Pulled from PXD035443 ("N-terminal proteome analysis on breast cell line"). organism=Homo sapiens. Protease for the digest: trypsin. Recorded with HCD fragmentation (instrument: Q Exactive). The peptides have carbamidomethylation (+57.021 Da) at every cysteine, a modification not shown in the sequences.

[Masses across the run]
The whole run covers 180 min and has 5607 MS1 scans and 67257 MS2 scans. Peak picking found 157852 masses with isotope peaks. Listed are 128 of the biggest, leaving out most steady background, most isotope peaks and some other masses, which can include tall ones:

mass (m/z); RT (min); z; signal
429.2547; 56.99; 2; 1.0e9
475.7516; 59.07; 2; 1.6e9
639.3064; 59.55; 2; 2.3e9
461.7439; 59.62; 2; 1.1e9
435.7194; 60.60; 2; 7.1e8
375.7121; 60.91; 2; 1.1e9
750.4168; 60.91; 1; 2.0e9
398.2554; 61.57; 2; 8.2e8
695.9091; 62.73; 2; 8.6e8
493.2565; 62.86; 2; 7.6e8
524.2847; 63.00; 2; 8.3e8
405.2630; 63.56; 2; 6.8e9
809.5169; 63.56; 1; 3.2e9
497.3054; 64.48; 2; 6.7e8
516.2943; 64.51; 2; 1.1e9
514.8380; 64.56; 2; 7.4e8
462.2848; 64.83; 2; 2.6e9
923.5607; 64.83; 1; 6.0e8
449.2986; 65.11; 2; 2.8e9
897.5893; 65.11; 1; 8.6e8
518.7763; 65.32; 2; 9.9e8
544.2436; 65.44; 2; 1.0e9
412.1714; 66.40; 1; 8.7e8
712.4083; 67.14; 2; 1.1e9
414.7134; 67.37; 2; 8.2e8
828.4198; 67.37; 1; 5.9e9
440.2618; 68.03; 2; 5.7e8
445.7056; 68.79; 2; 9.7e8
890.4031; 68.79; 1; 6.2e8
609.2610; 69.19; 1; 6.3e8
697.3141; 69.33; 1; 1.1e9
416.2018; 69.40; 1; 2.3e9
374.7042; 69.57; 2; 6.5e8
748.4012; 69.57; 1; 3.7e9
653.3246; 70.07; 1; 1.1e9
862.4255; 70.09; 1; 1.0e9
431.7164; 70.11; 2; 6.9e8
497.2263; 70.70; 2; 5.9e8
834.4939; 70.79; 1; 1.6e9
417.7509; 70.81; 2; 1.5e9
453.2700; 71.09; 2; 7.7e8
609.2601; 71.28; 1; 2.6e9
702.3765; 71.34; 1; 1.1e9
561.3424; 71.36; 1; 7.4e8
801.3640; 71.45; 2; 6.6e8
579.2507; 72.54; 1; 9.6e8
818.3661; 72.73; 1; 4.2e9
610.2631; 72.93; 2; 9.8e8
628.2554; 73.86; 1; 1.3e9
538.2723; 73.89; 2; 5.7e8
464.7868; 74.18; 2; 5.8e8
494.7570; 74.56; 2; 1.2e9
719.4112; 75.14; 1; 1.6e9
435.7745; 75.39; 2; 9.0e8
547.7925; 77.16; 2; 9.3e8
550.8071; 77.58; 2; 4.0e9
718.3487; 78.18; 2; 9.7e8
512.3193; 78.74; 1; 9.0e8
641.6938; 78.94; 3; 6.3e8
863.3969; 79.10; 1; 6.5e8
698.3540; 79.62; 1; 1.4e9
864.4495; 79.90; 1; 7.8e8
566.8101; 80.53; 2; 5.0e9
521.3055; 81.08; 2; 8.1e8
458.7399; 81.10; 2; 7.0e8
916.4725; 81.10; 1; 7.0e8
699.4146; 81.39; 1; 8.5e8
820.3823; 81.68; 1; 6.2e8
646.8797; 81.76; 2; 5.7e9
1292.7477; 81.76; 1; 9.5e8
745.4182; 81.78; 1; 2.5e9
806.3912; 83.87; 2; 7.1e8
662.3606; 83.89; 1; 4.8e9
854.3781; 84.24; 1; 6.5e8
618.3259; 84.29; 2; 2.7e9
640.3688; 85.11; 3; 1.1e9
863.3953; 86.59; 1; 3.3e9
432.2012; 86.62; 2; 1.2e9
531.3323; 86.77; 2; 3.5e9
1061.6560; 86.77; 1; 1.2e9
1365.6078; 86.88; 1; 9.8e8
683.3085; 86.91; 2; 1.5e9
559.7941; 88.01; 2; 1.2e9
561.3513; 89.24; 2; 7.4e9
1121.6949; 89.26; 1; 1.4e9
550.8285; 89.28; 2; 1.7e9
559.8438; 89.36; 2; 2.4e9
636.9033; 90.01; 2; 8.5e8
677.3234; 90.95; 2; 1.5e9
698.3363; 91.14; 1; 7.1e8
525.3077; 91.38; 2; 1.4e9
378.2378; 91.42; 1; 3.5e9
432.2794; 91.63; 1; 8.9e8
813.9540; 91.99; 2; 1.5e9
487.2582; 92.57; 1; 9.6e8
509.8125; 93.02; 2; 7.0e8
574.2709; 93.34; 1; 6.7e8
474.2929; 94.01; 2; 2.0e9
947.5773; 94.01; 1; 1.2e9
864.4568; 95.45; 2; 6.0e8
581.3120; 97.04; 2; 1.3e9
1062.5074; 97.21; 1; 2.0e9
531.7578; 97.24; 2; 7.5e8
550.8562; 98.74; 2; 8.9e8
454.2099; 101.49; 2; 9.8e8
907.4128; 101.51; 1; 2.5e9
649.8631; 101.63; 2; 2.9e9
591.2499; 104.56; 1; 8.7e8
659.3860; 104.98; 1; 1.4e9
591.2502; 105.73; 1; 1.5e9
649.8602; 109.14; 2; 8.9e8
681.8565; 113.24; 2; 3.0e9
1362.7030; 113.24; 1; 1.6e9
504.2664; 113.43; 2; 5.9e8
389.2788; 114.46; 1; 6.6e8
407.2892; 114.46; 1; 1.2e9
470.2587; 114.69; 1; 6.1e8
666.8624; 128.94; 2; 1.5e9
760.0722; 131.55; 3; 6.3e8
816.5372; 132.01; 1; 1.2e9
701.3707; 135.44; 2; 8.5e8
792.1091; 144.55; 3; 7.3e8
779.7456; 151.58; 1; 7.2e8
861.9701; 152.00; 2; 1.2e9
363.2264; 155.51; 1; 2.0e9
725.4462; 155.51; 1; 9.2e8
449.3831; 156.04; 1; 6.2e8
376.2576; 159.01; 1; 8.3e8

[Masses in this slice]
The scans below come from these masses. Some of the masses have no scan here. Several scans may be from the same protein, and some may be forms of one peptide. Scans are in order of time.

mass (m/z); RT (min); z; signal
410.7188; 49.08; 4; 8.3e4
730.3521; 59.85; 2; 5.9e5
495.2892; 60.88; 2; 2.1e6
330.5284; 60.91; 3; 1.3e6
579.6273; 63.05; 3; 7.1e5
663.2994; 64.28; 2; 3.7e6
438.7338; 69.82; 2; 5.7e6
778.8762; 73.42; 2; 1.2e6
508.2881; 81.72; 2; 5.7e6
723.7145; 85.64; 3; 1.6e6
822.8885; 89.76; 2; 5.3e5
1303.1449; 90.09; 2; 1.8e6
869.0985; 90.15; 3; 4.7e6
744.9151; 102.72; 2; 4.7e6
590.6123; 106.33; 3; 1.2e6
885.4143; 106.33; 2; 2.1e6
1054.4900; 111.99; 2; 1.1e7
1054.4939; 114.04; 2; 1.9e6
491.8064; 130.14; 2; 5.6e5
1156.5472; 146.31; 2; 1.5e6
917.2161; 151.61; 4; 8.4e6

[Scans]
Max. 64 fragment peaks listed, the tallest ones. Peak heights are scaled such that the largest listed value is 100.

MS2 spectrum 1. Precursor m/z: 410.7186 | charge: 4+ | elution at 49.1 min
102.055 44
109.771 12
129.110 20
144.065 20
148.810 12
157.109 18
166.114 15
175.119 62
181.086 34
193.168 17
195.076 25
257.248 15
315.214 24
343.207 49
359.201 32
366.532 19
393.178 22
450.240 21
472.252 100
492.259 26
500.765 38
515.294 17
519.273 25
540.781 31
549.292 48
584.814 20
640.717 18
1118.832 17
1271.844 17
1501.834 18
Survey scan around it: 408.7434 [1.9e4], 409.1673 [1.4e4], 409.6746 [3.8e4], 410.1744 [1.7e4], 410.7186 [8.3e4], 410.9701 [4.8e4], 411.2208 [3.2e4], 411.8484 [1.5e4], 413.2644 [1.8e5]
Peptide call: RSVEAPTERPGERR, probability 90%
Annotated peaks:
102.055,imm. E
157.109,y1-H2O
166.114,y2²⁺
175.119,y1
315.214,a3
343.207,b3
366.532,y9³⁺
450.240,y7²⁺
472.252,b4
492.259,y8-NH3²⁺
500.765,y8²⁺
540.781,y9-NH3²⁺
549.292,y9²⁺
584.814,y10²⁺

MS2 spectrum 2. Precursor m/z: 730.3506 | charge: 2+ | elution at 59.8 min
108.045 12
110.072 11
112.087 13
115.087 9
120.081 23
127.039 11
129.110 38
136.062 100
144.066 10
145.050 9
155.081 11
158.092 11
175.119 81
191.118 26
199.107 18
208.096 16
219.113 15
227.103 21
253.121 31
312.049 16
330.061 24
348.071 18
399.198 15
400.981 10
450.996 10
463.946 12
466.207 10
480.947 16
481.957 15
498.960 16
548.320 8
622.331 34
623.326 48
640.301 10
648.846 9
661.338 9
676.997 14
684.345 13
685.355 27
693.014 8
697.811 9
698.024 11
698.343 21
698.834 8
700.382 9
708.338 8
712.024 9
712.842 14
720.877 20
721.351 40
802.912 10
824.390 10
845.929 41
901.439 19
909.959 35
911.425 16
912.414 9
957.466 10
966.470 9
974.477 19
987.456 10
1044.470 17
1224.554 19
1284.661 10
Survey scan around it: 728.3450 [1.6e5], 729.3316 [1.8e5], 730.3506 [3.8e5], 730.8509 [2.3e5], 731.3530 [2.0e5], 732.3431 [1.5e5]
Peptide call: AFSSRSYTSGPGSR, probability 99%
Annotated peaks:
112.087,imm. R-NH3
120.081,imm. F
158.092,y1-NH3
175.119,y1
191.118,a2
219.113,b2
399.198,y4-NH3
721.351,precursor-H2O²⁺
824.390,y8
911.425,y9
987.456,b9
1044.470,b10
1224.554,y12-NH3

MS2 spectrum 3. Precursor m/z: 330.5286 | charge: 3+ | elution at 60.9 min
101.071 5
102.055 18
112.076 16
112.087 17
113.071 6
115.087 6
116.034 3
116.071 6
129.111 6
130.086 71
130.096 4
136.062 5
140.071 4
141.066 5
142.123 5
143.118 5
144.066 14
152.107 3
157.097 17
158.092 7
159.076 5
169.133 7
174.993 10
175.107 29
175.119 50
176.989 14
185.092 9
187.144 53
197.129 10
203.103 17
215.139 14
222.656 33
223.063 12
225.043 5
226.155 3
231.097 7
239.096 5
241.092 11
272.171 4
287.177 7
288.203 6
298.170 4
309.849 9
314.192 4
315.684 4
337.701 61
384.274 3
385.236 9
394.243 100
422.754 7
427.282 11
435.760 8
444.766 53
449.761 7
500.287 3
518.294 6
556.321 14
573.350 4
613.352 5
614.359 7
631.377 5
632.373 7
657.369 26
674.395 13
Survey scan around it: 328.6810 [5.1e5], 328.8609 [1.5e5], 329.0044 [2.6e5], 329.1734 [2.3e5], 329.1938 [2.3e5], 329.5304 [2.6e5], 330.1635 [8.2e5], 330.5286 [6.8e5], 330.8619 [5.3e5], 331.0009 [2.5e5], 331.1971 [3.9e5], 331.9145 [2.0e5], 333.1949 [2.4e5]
Peptide call: TTLTELRR, probability 99%
Annotated peaks:
102.055,imm. E
112.087,imm. R-NH3
158.092,y1-NH3
175.107,a2
175.119,y1
185.092,b2-H2O
187.144,TL-CO internal
197.129,TL-H2O internal
203.103,b2
215.139,TL internal
222.656,y3²⁺
231.097,TE internal
287.177,y4²⁺
314.192,y2-NH3
337.701,y5²⁺
385.236,y6-H2O²⁺
394.243,y6²⁺
427.282,y3-NH3
435.760,y7-H2O²⁺
444.766,y7²⁺
556.321,y4-NH3
573.350,y4
657.369,y5-NH3
674.395,y5

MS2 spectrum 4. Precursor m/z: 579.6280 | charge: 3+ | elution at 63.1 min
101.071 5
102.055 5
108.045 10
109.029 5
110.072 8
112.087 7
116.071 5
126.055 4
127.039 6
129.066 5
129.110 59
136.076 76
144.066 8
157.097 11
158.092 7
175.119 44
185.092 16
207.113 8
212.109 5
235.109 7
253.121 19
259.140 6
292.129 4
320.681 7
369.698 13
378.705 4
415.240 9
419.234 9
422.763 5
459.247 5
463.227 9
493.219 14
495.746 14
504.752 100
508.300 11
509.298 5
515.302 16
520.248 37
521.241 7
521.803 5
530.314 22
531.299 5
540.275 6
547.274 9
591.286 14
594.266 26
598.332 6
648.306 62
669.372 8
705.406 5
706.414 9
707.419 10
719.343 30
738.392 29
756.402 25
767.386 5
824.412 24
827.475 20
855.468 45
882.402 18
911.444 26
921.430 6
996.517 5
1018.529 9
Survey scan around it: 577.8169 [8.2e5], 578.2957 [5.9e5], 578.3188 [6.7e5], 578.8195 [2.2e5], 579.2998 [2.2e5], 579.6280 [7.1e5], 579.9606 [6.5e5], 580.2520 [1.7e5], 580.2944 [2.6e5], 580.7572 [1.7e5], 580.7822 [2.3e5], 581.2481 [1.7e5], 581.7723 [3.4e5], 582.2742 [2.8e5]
Peptide call: RPVSSAASVYAGAGGSGSR, probability 99%
Annotated peaks:
101.071,AG-CO internal
112.087,imm. R-NH3
129.066,AG internal
136.076,imm. Y
158.092,y1-NH3
175.119,y1
207.113,YA-CO internal
235.109,YA internal
292.129,YAG internal
369.698,b8-H2O²⁺
378.705,b8²⁺
419.234,b9-H2O²⁺
463.227,y5
520.248,y6
591.286,y7
598.332,b6
648.306,y8
669.372,b7
719.343,y9
738.392,b8-H2O
756.402,b8
827.475,a9
855.468,b9
882.402,y10
1018.529,b10

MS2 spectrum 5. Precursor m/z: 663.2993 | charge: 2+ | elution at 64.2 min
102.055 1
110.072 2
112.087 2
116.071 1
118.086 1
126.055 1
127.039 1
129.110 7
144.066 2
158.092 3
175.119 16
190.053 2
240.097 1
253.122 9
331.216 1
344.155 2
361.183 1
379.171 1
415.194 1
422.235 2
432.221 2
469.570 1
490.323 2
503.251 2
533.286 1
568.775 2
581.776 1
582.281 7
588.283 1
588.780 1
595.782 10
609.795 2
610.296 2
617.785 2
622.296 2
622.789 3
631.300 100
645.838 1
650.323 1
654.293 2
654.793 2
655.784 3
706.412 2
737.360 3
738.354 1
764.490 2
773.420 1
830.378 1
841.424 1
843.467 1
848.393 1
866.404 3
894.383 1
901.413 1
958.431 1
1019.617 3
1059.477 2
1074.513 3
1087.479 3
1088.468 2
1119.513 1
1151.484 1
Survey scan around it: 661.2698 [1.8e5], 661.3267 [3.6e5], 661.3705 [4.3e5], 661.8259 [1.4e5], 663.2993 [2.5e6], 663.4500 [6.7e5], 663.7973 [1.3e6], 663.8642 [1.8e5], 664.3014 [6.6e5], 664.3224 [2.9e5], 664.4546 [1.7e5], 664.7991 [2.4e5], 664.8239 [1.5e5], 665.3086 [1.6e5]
Peptide call: [Acetyl]-M[Oxidation]NRESFAAGER, probability 99%
Annotated peaks:
102.055,imm. E
112.087,imm. R-NH3
158.092,y1-NH3
175.119,y1
190.053,b1
240.097,b2-CH4SO
344.155,y3-NH3
361.183,y3
415.194,y4-NH3
432.221,y4
503.251,y5
568.775,y10²⁺
631.300,precursor-CH4SO²⁺
650.323,y6
654.293,precursor-H2O²⁺
654.793,precursor-NH3²⁺
737.360,y7
830.378,b7-CH4SO
848.393,y8-H2O
866.404,y8
894.383,b7
901.413,b8-CH4SO
1087.479,b10-CH4SO
1119.513,y10-NH3
1151.484,b10

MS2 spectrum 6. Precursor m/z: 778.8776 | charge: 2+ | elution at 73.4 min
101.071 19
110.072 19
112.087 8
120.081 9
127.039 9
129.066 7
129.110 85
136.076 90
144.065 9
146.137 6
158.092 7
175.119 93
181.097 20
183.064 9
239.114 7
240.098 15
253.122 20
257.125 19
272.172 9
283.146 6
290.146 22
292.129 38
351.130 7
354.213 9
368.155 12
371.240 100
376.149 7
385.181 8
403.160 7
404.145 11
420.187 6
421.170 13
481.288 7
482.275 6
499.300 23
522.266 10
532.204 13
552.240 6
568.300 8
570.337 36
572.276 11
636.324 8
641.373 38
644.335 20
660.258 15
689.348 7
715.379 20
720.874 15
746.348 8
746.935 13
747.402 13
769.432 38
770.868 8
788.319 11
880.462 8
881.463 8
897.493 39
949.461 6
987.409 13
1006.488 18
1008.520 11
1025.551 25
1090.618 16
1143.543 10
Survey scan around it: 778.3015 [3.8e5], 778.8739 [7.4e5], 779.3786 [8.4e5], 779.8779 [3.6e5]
Peptide call: ECQELGAQAAPARR, probability 90%
Annotated peaks:
101.071,imm. Q
112.087,imm. R-NH3
129.110,imm. R
158.092,y1-NH3
175.119,y1
482.275,y4-NH3
499.300,y4
570.337,y5
641.373,y6
660.258,b5
769.432,y7
788.319,b7
880.462,y9-NH3
881.463,y9-NH3 isotope
897.493,y9
987.409,b9

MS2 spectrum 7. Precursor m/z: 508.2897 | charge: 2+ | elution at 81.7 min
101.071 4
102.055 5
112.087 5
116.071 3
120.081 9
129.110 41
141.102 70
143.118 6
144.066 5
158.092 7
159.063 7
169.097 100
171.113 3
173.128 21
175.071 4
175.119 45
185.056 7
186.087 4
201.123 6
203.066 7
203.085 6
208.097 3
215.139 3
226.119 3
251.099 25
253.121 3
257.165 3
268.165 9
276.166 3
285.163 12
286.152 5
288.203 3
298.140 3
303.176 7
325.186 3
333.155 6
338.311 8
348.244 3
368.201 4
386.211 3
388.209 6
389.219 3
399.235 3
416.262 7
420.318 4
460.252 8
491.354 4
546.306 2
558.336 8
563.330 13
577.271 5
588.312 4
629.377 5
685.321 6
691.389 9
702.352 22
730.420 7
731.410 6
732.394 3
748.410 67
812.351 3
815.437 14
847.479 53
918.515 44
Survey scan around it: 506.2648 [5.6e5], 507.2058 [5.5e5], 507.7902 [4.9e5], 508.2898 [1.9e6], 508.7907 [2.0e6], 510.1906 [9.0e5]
Peptide call: PAVGQFLQR, probability 99%
Annotated peaks:
101.071,imm. Q
112.087,imm. R-NH3
120.081,imm. F
141.102,a2
143.118,AV-CO internal
158.092,y1-NH3
169.097,b2
171.113,AV internal
175.119,y1
186.087,GQ internal
268.165,b3
286.152,y2-NH3
303.176,y2
325.186,b4
333.155,GQF internal
389.219,QFL internal
399.235,y3-NH3
416.262,y3
546.306,y4-NH3
563.330,y4
691.389,y5
748.410,y6
847.479,y7
918.515,y8

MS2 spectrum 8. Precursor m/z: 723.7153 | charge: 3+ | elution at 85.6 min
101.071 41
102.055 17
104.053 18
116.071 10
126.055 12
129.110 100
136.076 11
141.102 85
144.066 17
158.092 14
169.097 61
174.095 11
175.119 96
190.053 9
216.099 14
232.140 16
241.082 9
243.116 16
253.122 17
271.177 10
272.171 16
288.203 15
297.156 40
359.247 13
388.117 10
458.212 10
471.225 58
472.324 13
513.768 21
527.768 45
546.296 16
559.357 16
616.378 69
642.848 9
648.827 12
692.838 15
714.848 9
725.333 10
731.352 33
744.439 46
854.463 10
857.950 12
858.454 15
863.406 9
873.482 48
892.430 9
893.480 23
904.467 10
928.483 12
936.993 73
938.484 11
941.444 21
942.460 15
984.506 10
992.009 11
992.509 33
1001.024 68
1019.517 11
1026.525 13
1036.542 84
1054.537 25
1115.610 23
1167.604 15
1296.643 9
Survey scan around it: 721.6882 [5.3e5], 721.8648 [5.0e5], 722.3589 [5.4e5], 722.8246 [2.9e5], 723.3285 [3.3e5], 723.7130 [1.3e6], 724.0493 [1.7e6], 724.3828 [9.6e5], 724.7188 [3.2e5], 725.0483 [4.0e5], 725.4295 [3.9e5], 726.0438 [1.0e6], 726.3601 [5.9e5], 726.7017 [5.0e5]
Peptide call: PAQSASRENLLEEQGSIALR, probability 99%
Annotated peaks:
101.071,imm. Q
102.055,imm. E
141.102,a2
158.092,y1-NH3
169.097,b2
175.119,y1
216.099,QS internal
271.177,y2-NH3
288.203,y2
297.156,b3
471.225,b9²⁺
472.324,y4
527.768,b10²⁺
559.357,y5
616.378,y6
648.827,b12²⁺
744.439,y7
857.950,y15²⁺
858.454,y15²⁺ isotope
873.482,y8
893.480,y16²⁺
928.483,y17-NH3²⁺
936.993,y17²⁺
941.444,b9
984.506,y9-H2O
992.009,y18-H2O²⁺
992.509,y18-NH3²⁺
1001.024,y18²⁺
1036.542,y19²⁺
1054.537,b10
1115.610,y10
1167.604,b11
1296.643,b12

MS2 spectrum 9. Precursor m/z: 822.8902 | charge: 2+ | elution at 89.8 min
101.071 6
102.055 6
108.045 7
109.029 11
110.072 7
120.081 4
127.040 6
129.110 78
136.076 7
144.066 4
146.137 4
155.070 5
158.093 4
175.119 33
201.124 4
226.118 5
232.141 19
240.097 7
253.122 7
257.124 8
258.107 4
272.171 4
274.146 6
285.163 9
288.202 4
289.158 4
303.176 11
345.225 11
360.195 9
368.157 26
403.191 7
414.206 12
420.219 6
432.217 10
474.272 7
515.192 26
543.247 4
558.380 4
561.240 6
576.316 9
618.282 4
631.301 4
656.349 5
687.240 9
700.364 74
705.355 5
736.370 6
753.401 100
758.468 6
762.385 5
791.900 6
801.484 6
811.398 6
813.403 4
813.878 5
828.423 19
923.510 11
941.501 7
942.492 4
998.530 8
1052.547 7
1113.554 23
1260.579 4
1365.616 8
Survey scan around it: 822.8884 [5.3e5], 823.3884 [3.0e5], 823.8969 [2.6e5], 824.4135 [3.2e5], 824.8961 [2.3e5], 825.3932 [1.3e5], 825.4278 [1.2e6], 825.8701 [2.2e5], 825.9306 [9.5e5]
Peptide call: EGAQM[Oxidation]NGIQPEEIGR, probability 99%
Annotated peaks:
101.071,imm. Q
102.055,a1
158.093,y1-NH3
175.119,y1
232.141,y2
240.097,b3-H2O
257.124,GAQ internal
258.107,b3
345.225,y3
368.157,b4-H2O
474.272,y4
515.192,b5-H2O
687.240,b7-NH3
700.364,y6
811.398,y7-NH3
813.878,precursor-H2O²⁺
828.423,y7
941.501,y8
998.530,y9

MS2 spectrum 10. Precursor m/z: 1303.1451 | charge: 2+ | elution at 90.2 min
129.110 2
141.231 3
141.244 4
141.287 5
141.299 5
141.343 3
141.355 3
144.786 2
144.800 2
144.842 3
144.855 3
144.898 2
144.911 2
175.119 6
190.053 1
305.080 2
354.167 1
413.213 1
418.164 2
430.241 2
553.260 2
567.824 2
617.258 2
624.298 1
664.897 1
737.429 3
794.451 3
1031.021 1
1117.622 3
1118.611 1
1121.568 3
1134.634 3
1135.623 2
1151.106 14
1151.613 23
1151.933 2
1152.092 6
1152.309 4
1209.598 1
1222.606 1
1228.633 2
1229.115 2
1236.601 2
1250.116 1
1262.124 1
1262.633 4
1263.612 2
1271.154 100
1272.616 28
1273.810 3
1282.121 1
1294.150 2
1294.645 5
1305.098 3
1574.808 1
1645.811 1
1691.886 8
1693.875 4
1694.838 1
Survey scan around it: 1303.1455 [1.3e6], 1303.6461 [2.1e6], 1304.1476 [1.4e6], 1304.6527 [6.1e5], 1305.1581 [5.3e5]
Peptide call: [Acetyl]-M[Oxidation]DLQAAGAQAQGAAEPSRGPPLPSAR, probability 90%
Annotated peaks:
175.119,y1
190.053,b1
305.080,b2
354.167,b3-CH4SO
413.213,y4-NH3
418.164,b3
430.241,y4
553.260,b5-CH4SO
617.258,b5
624.298,b6-CH4SO
737.429,y7
794.451,y8
1134.634,y11
1151.106,y24²⁺
1151.613,y24²⁺ isotope

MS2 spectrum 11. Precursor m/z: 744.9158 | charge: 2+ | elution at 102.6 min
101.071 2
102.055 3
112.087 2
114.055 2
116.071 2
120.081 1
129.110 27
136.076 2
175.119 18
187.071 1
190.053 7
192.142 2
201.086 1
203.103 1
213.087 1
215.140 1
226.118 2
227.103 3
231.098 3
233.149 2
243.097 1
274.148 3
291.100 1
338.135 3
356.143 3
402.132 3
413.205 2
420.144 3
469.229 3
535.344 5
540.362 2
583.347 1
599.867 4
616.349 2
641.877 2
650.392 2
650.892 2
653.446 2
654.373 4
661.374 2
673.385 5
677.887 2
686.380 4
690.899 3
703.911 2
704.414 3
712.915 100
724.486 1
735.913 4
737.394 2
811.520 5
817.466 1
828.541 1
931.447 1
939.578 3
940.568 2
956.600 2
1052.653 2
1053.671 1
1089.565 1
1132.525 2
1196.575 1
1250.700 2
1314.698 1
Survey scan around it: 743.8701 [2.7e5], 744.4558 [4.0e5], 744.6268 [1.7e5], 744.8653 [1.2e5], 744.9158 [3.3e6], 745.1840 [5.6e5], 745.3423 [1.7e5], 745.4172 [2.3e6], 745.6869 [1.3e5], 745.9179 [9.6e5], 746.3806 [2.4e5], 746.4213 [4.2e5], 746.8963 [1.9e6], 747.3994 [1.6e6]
Peptide call: [Acetyl]-M[Oxidation]TELQSALLLRR, probability 90%
Annotated peaks:
101.071,imm. Q
102.055,imm. E
112.087,imm. R-NH3
175.119,y1
190.053,b1
227.103,b2-CH4SO
291.100,b2
356.143,b3-CH4SO
402.132,b3-H2O
420.144,b3
469.229,b4-CH4SO
535.344,y9²⁺
540.362,y4-NH3
599.867,y10²⁺
641.877,y11-NH3²⁺
650.392,y11²⁺
650.892,y11²⁺ isotope
653.446,y5-NH3
712.915,precursor-CH4SO²⁺
724.486,y6-NH3
735.913,precursor-H2O²⁺
811.520,y7-NH3
828.541,y7
939.578,y8-NH3
956.600,y8
1052.653,y9-NH3
1314.698,b11

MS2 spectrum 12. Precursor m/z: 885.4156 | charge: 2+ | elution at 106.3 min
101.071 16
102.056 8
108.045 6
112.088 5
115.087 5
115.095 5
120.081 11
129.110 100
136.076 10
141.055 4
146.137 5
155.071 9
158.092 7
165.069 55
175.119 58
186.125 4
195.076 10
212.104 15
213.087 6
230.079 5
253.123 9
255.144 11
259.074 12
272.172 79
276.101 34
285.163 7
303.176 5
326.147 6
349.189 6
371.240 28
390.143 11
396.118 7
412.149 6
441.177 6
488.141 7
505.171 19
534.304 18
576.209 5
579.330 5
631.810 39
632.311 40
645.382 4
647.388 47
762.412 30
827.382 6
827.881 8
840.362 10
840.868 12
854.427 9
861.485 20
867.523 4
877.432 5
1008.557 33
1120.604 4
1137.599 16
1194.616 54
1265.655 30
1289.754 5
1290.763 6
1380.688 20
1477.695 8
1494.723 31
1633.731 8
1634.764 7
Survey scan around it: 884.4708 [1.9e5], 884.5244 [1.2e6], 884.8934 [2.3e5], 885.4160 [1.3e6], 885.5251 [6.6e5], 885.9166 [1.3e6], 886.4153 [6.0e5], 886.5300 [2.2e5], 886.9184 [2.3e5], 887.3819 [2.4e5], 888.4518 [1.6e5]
Peptide call: M[Oxidation]QNDAGEFVDLYVPR, probability 99%
Annotated peaks:
101.071,imm. Q
102.056,imm. E
112.088,imm. R-NH3
120.081,imm. F
136.076,imm. Y
158.092,y1-NH3
175.119,y1
212.104,b2-CH4SO
230.079,ND internal
255.144,y2-NH3
259.074,b2-NH3
272.172,y2
276.101,b2
326.147,b3-CH4SO
371.240,y3
390.143,b3
488.141,b4-NH3
505.171,b4
534.304,y4
576.209,b5
647.388,y5
762.412,y6
861.485,y7
1008.557,y8
1137.599,y9
1194.616,y10
1265.655,y11
1380.688,y12
1477.695,y13-NH3
1494.723,y13

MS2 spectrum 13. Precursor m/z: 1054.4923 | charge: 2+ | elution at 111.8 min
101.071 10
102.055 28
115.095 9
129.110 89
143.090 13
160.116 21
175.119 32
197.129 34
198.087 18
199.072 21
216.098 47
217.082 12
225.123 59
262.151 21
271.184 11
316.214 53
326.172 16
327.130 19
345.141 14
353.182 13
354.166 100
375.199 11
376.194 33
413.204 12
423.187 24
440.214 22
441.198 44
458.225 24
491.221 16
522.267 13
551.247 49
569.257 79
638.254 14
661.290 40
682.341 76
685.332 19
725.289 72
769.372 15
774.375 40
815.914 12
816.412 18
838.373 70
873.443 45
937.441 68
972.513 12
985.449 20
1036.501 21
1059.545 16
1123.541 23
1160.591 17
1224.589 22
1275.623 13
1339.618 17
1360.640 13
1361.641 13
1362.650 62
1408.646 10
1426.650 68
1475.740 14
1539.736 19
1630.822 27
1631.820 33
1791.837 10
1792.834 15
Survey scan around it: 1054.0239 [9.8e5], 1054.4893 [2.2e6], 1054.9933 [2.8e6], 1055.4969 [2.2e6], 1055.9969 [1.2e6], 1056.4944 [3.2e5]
Peptide call: ELQSQ[Ammonia-loss]ISDTSVVLSM[Oxidation]DNSR, probability 70%; or ELQ[Ammonia-loss]SQISDTSVVLSM[Oxidation]DNSR, probability 5%
Annotated peaks under the best match:
101.071,imm. Q
102.055,a1
175.119,y1
198.087,QS-H2O internal
199.072,SQ[Ammonia-loss] internal
216.098,QS internal
217.082,DT internal
225.123,b2-H2O
262.151,y2
327.130,QSQ[Ammonia-loss] internal
353.182,b3-H2O
354.166,b3-NH3
376.194,y3
440.214,b4-H2O
441.198,b4-NH3
458.225,b4
491.221,y4
551.247,b5-H2O
569.257,b5
638.254,y5
661.290,y6-CH4SO
682.341,b6
725.289,y6
769.372,b7
774.375,y7-CH4SO
838.373,y7
873.443,y8-CH4SO
937.441,y8
972.513,y9-CH4SO
985.449,b9
1036.501,y9
1059.545,y10-CH4SO
1123.541,y10
1160.591,y11-CH4SO
1224.589,y11
1275.623,y12-CH4SO
1339.618,y12
1362.650,y13-CH4SO
1408.646,y13-H2O
1426.650,y13
1475.740,y14-CH4SO
1539.736,y14

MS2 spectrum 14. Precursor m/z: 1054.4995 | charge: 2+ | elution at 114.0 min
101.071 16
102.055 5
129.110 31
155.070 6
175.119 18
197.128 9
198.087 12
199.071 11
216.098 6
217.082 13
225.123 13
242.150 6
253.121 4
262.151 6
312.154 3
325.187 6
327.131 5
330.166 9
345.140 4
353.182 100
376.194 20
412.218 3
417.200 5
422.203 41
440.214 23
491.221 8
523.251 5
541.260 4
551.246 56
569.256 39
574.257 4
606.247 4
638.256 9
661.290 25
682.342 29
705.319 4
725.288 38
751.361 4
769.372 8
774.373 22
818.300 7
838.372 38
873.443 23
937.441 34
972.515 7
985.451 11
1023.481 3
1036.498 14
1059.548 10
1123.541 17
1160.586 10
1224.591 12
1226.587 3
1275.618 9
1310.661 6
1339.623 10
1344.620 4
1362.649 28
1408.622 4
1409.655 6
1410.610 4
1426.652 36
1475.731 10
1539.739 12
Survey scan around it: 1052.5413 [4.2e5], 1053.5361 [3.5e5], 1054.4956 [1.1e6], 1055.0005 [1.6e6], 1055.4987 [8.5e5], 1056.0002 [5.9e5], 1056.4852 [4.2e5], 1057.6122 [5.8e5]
Peptide call: ELQSQ[Ammonia-loss]ISDTSVVLSM[Oxidation]DNSR, probability 75%
Annotated peaks:
101.071,imm. Q
102.055,a1
175.119,y1
198.087,QS-H2O internal
199.071,SQ[Ammonia-loss] internal
216.098,QS internal
217.082,DT internal
225.123,b2-H2O
242.150,LQ internal
262.151,y2
312.154,SQ[Ammonia-loss]I internal
327.131,QSQ[Ammonia-loss] internal
353.182,b3-H2O
376.194,y3
417.200,ISDT internal
440.214,b4-H2O
491.221,y4
541.260,a5
551.246,b5-H2O
569.256,b5
574.257,y5-CH4SO
638.256,y5
661.290,y6-CH4SO
682.342,b6
705.319,y13-NH3²⁺
725.288,y6
751.361,b7-H2O
769.372,b7
774.373,y7-CH4SO
838.372,y7
873.443,y8-CH4SO
937.441,y8
972.515,y9-CH4SO
985.451,b9
1059.548,y10-CH4SO
1123.541,y10
1160.586,y11-CH4SO
1224.591,y11
1275.618,y12-CH4SO
1339.623,y12
1362.649,y13-CH4SO
1426.652,y13
1475.731,y14-CH4SO
1539.739,y14

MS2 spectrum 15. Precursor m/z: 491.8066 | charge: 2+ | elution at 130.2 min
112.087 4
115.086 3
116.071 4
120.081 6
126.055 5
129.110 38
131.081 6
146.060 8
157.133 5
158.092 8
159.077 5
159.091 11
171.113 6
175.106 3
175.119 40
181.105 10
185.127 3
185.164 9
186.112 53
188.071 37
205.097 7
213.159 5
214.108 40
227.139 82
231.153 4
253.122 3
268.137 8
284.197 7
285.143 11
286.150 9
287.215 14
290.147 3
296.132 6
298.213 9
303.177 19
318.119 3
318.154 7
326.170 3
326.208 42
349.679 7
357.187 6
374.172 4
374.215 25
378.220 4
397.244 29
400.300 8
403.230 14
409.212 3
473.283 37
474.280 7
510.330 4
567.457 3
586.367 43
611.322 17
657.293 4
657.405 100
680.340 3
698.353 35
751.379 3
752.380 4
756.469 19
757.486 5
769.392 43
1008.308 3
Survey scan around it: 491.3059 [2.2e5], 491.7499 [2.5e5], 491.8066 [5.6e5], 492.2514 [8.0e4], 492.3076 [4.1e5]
Peptide call: [Acetyl]-ALVALVAGAR, probability 99%
Annotated peaks:
112.087,imm. R-NH3
157.133,AL-CO internal
158.092,y1-NH3
171.113,VA internal
175.119,y1
185.127,AL internal
185.164,LV-CO internal
213.159,LV internal
227.139,b2
284.197,LVA internal
286.150,y3-NH3
298.213,a3
303.177,y3
326.208,b3
357.187,y4-NH3
374.215,y4
397.244,b4
473.283,y5
510.330,b5
586.367,y6
657.405,y7
756.469,y8

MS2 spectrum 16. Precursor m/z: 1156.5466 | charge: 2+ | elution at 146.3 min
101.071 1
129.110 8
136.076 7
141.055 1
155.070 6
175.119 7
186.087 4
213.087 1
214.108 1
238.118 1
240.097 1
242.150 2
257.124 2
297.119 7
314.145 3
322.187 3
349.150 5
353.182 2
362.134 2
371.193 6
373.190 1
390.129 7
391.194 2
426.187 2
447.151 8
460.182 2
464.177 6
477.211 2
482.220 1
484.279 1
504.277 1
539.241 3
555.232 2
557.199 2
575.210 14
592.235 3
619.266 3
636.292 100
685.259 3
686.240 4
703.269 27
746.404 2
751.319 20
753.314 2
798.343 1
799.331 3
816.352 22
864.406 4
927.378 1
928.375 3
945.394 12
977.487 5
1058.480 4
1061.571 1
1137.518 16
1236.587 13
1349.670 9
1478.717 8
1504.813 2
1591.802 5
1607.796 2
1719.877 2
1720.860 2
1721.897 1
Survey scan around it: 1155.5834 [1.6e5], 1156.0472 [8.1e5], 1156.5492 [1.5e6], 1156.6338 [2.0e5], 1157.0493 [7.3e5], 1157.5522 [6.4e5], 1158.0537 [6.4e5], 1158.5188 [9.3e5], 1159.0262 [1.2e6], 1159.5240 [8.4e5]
Peptide call: EDYGQQLEIVCLIDPGCFR, probability 90%
Annotated peaks:
101.071,imm. Q
136.076,imm. Y
175.119,y1
186.087,GQ internal
213.087,DP internal
242.150,QL internal
257.124,QQ internal
314.145,GQQ internal
322.187,y2
349.150,YGQ internal
353.182,QLE-H2O internal
371.193,QLE internal
373.190,IVC internal
390.129,b3-H2O
447.151,b4-H2O
464.177,DYGQ internal
477.211,YGQQ internal
482.220,y3
484.279,QLEI internal
539.241,y4
575.210,b5-H2O
619.266,y5-NH3
636.292,y5
703.269,b6-H2O
751.319,y6
816.352,b7-H2O
864.406,y7
945.394,b8-H2O
977.487,y8
1058.480,b9-H2O
1137.518,y9
1236.587,y10
1349.670,y11
1478.717,y12
1591.802,y13

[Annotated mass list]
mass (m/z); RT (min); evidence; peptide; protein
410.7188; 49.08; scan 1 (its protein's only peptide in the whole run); RSVEAPTERPGERR; GEMIN8 (rests on one peptide)
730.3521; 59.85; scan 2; AFSSRSYTSGPGSR; KRT8 (or a close relative)
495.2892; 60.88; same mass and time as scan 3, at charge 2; TTLTELRR; KRT18 (or a close relative)
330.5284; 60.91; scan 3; TTLTELRR; KRT18 (or a close relative)
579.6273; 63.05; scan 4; RPVSSAASVYAGAGGSGSR; KRT18 (or a close relative)
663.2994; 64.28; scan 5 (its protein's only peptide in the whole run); [Acetyl]-M[Oxidation]NRESFAAGER; SEPSECS (rests on one peptide)
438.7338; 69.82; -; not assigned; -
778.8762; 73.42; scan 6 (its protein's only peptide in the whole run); ECQELGAQAAPARR; RIMBP3 (rests on one peptide)
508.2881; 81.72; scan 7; PAVGQFLQR; OAS3
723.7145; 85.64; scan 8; PAQSASRENLLEEQGSIALR; SPTAN1
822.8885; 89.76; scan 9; EGAQM[Oxidation]NGIQPEEIGR; USO1
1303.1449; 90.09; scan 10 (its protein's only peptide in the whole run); [Acetyl]-M[Oxidation]DLQAAGAQAQGAAEPSRGPPLPSAR; COPRS (rests on one peptide)
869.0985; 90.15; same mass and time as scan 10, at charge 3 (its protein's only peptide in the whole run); [Acetyl]-M[Oxidation]DLQAAGAQAQGAAEPSRGPPLPSAR; COPRS (rests on one peptide)
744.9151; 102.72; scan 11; [Acetyl]-M[Oxidation]TELQSALLLRR; UBE2G1
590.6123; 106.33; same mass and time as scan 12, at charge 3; M[Oxidation]QNDAGEFVDLYVPR; RPS21
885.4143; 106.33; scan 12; M[Oxidation]QNDAGEFVDLYVPR; RPS21
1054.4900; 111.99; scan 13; ELQSQ[Ammonia-loss]ISDTSVVLSM[Oxidation]DNSR (uncertain); KRT8 (or a close relative), if the peptide is right
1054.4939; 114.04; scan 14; ELQSQ[Ammonia-loss]ISDTSVVLSM[Oxidation]DNSR (uncertain); KRT8 (or a close relative), if the peptide is right
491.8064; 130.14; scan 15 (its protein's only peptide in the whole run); [Acetyl]-ALVALVAGAR; RCC1L (rests on one peptide)
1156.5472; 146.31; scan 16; EDYGQQLEIVCLIDPGCFR; SBDS
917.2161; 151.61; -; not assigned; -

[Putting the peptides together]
- Scans 3 and 4: 2 peptides of Keratin, type I cytoskeletal 18 (KRT18, P05783). These scans cover residues 27-45 and 294-301 of its 430 residues.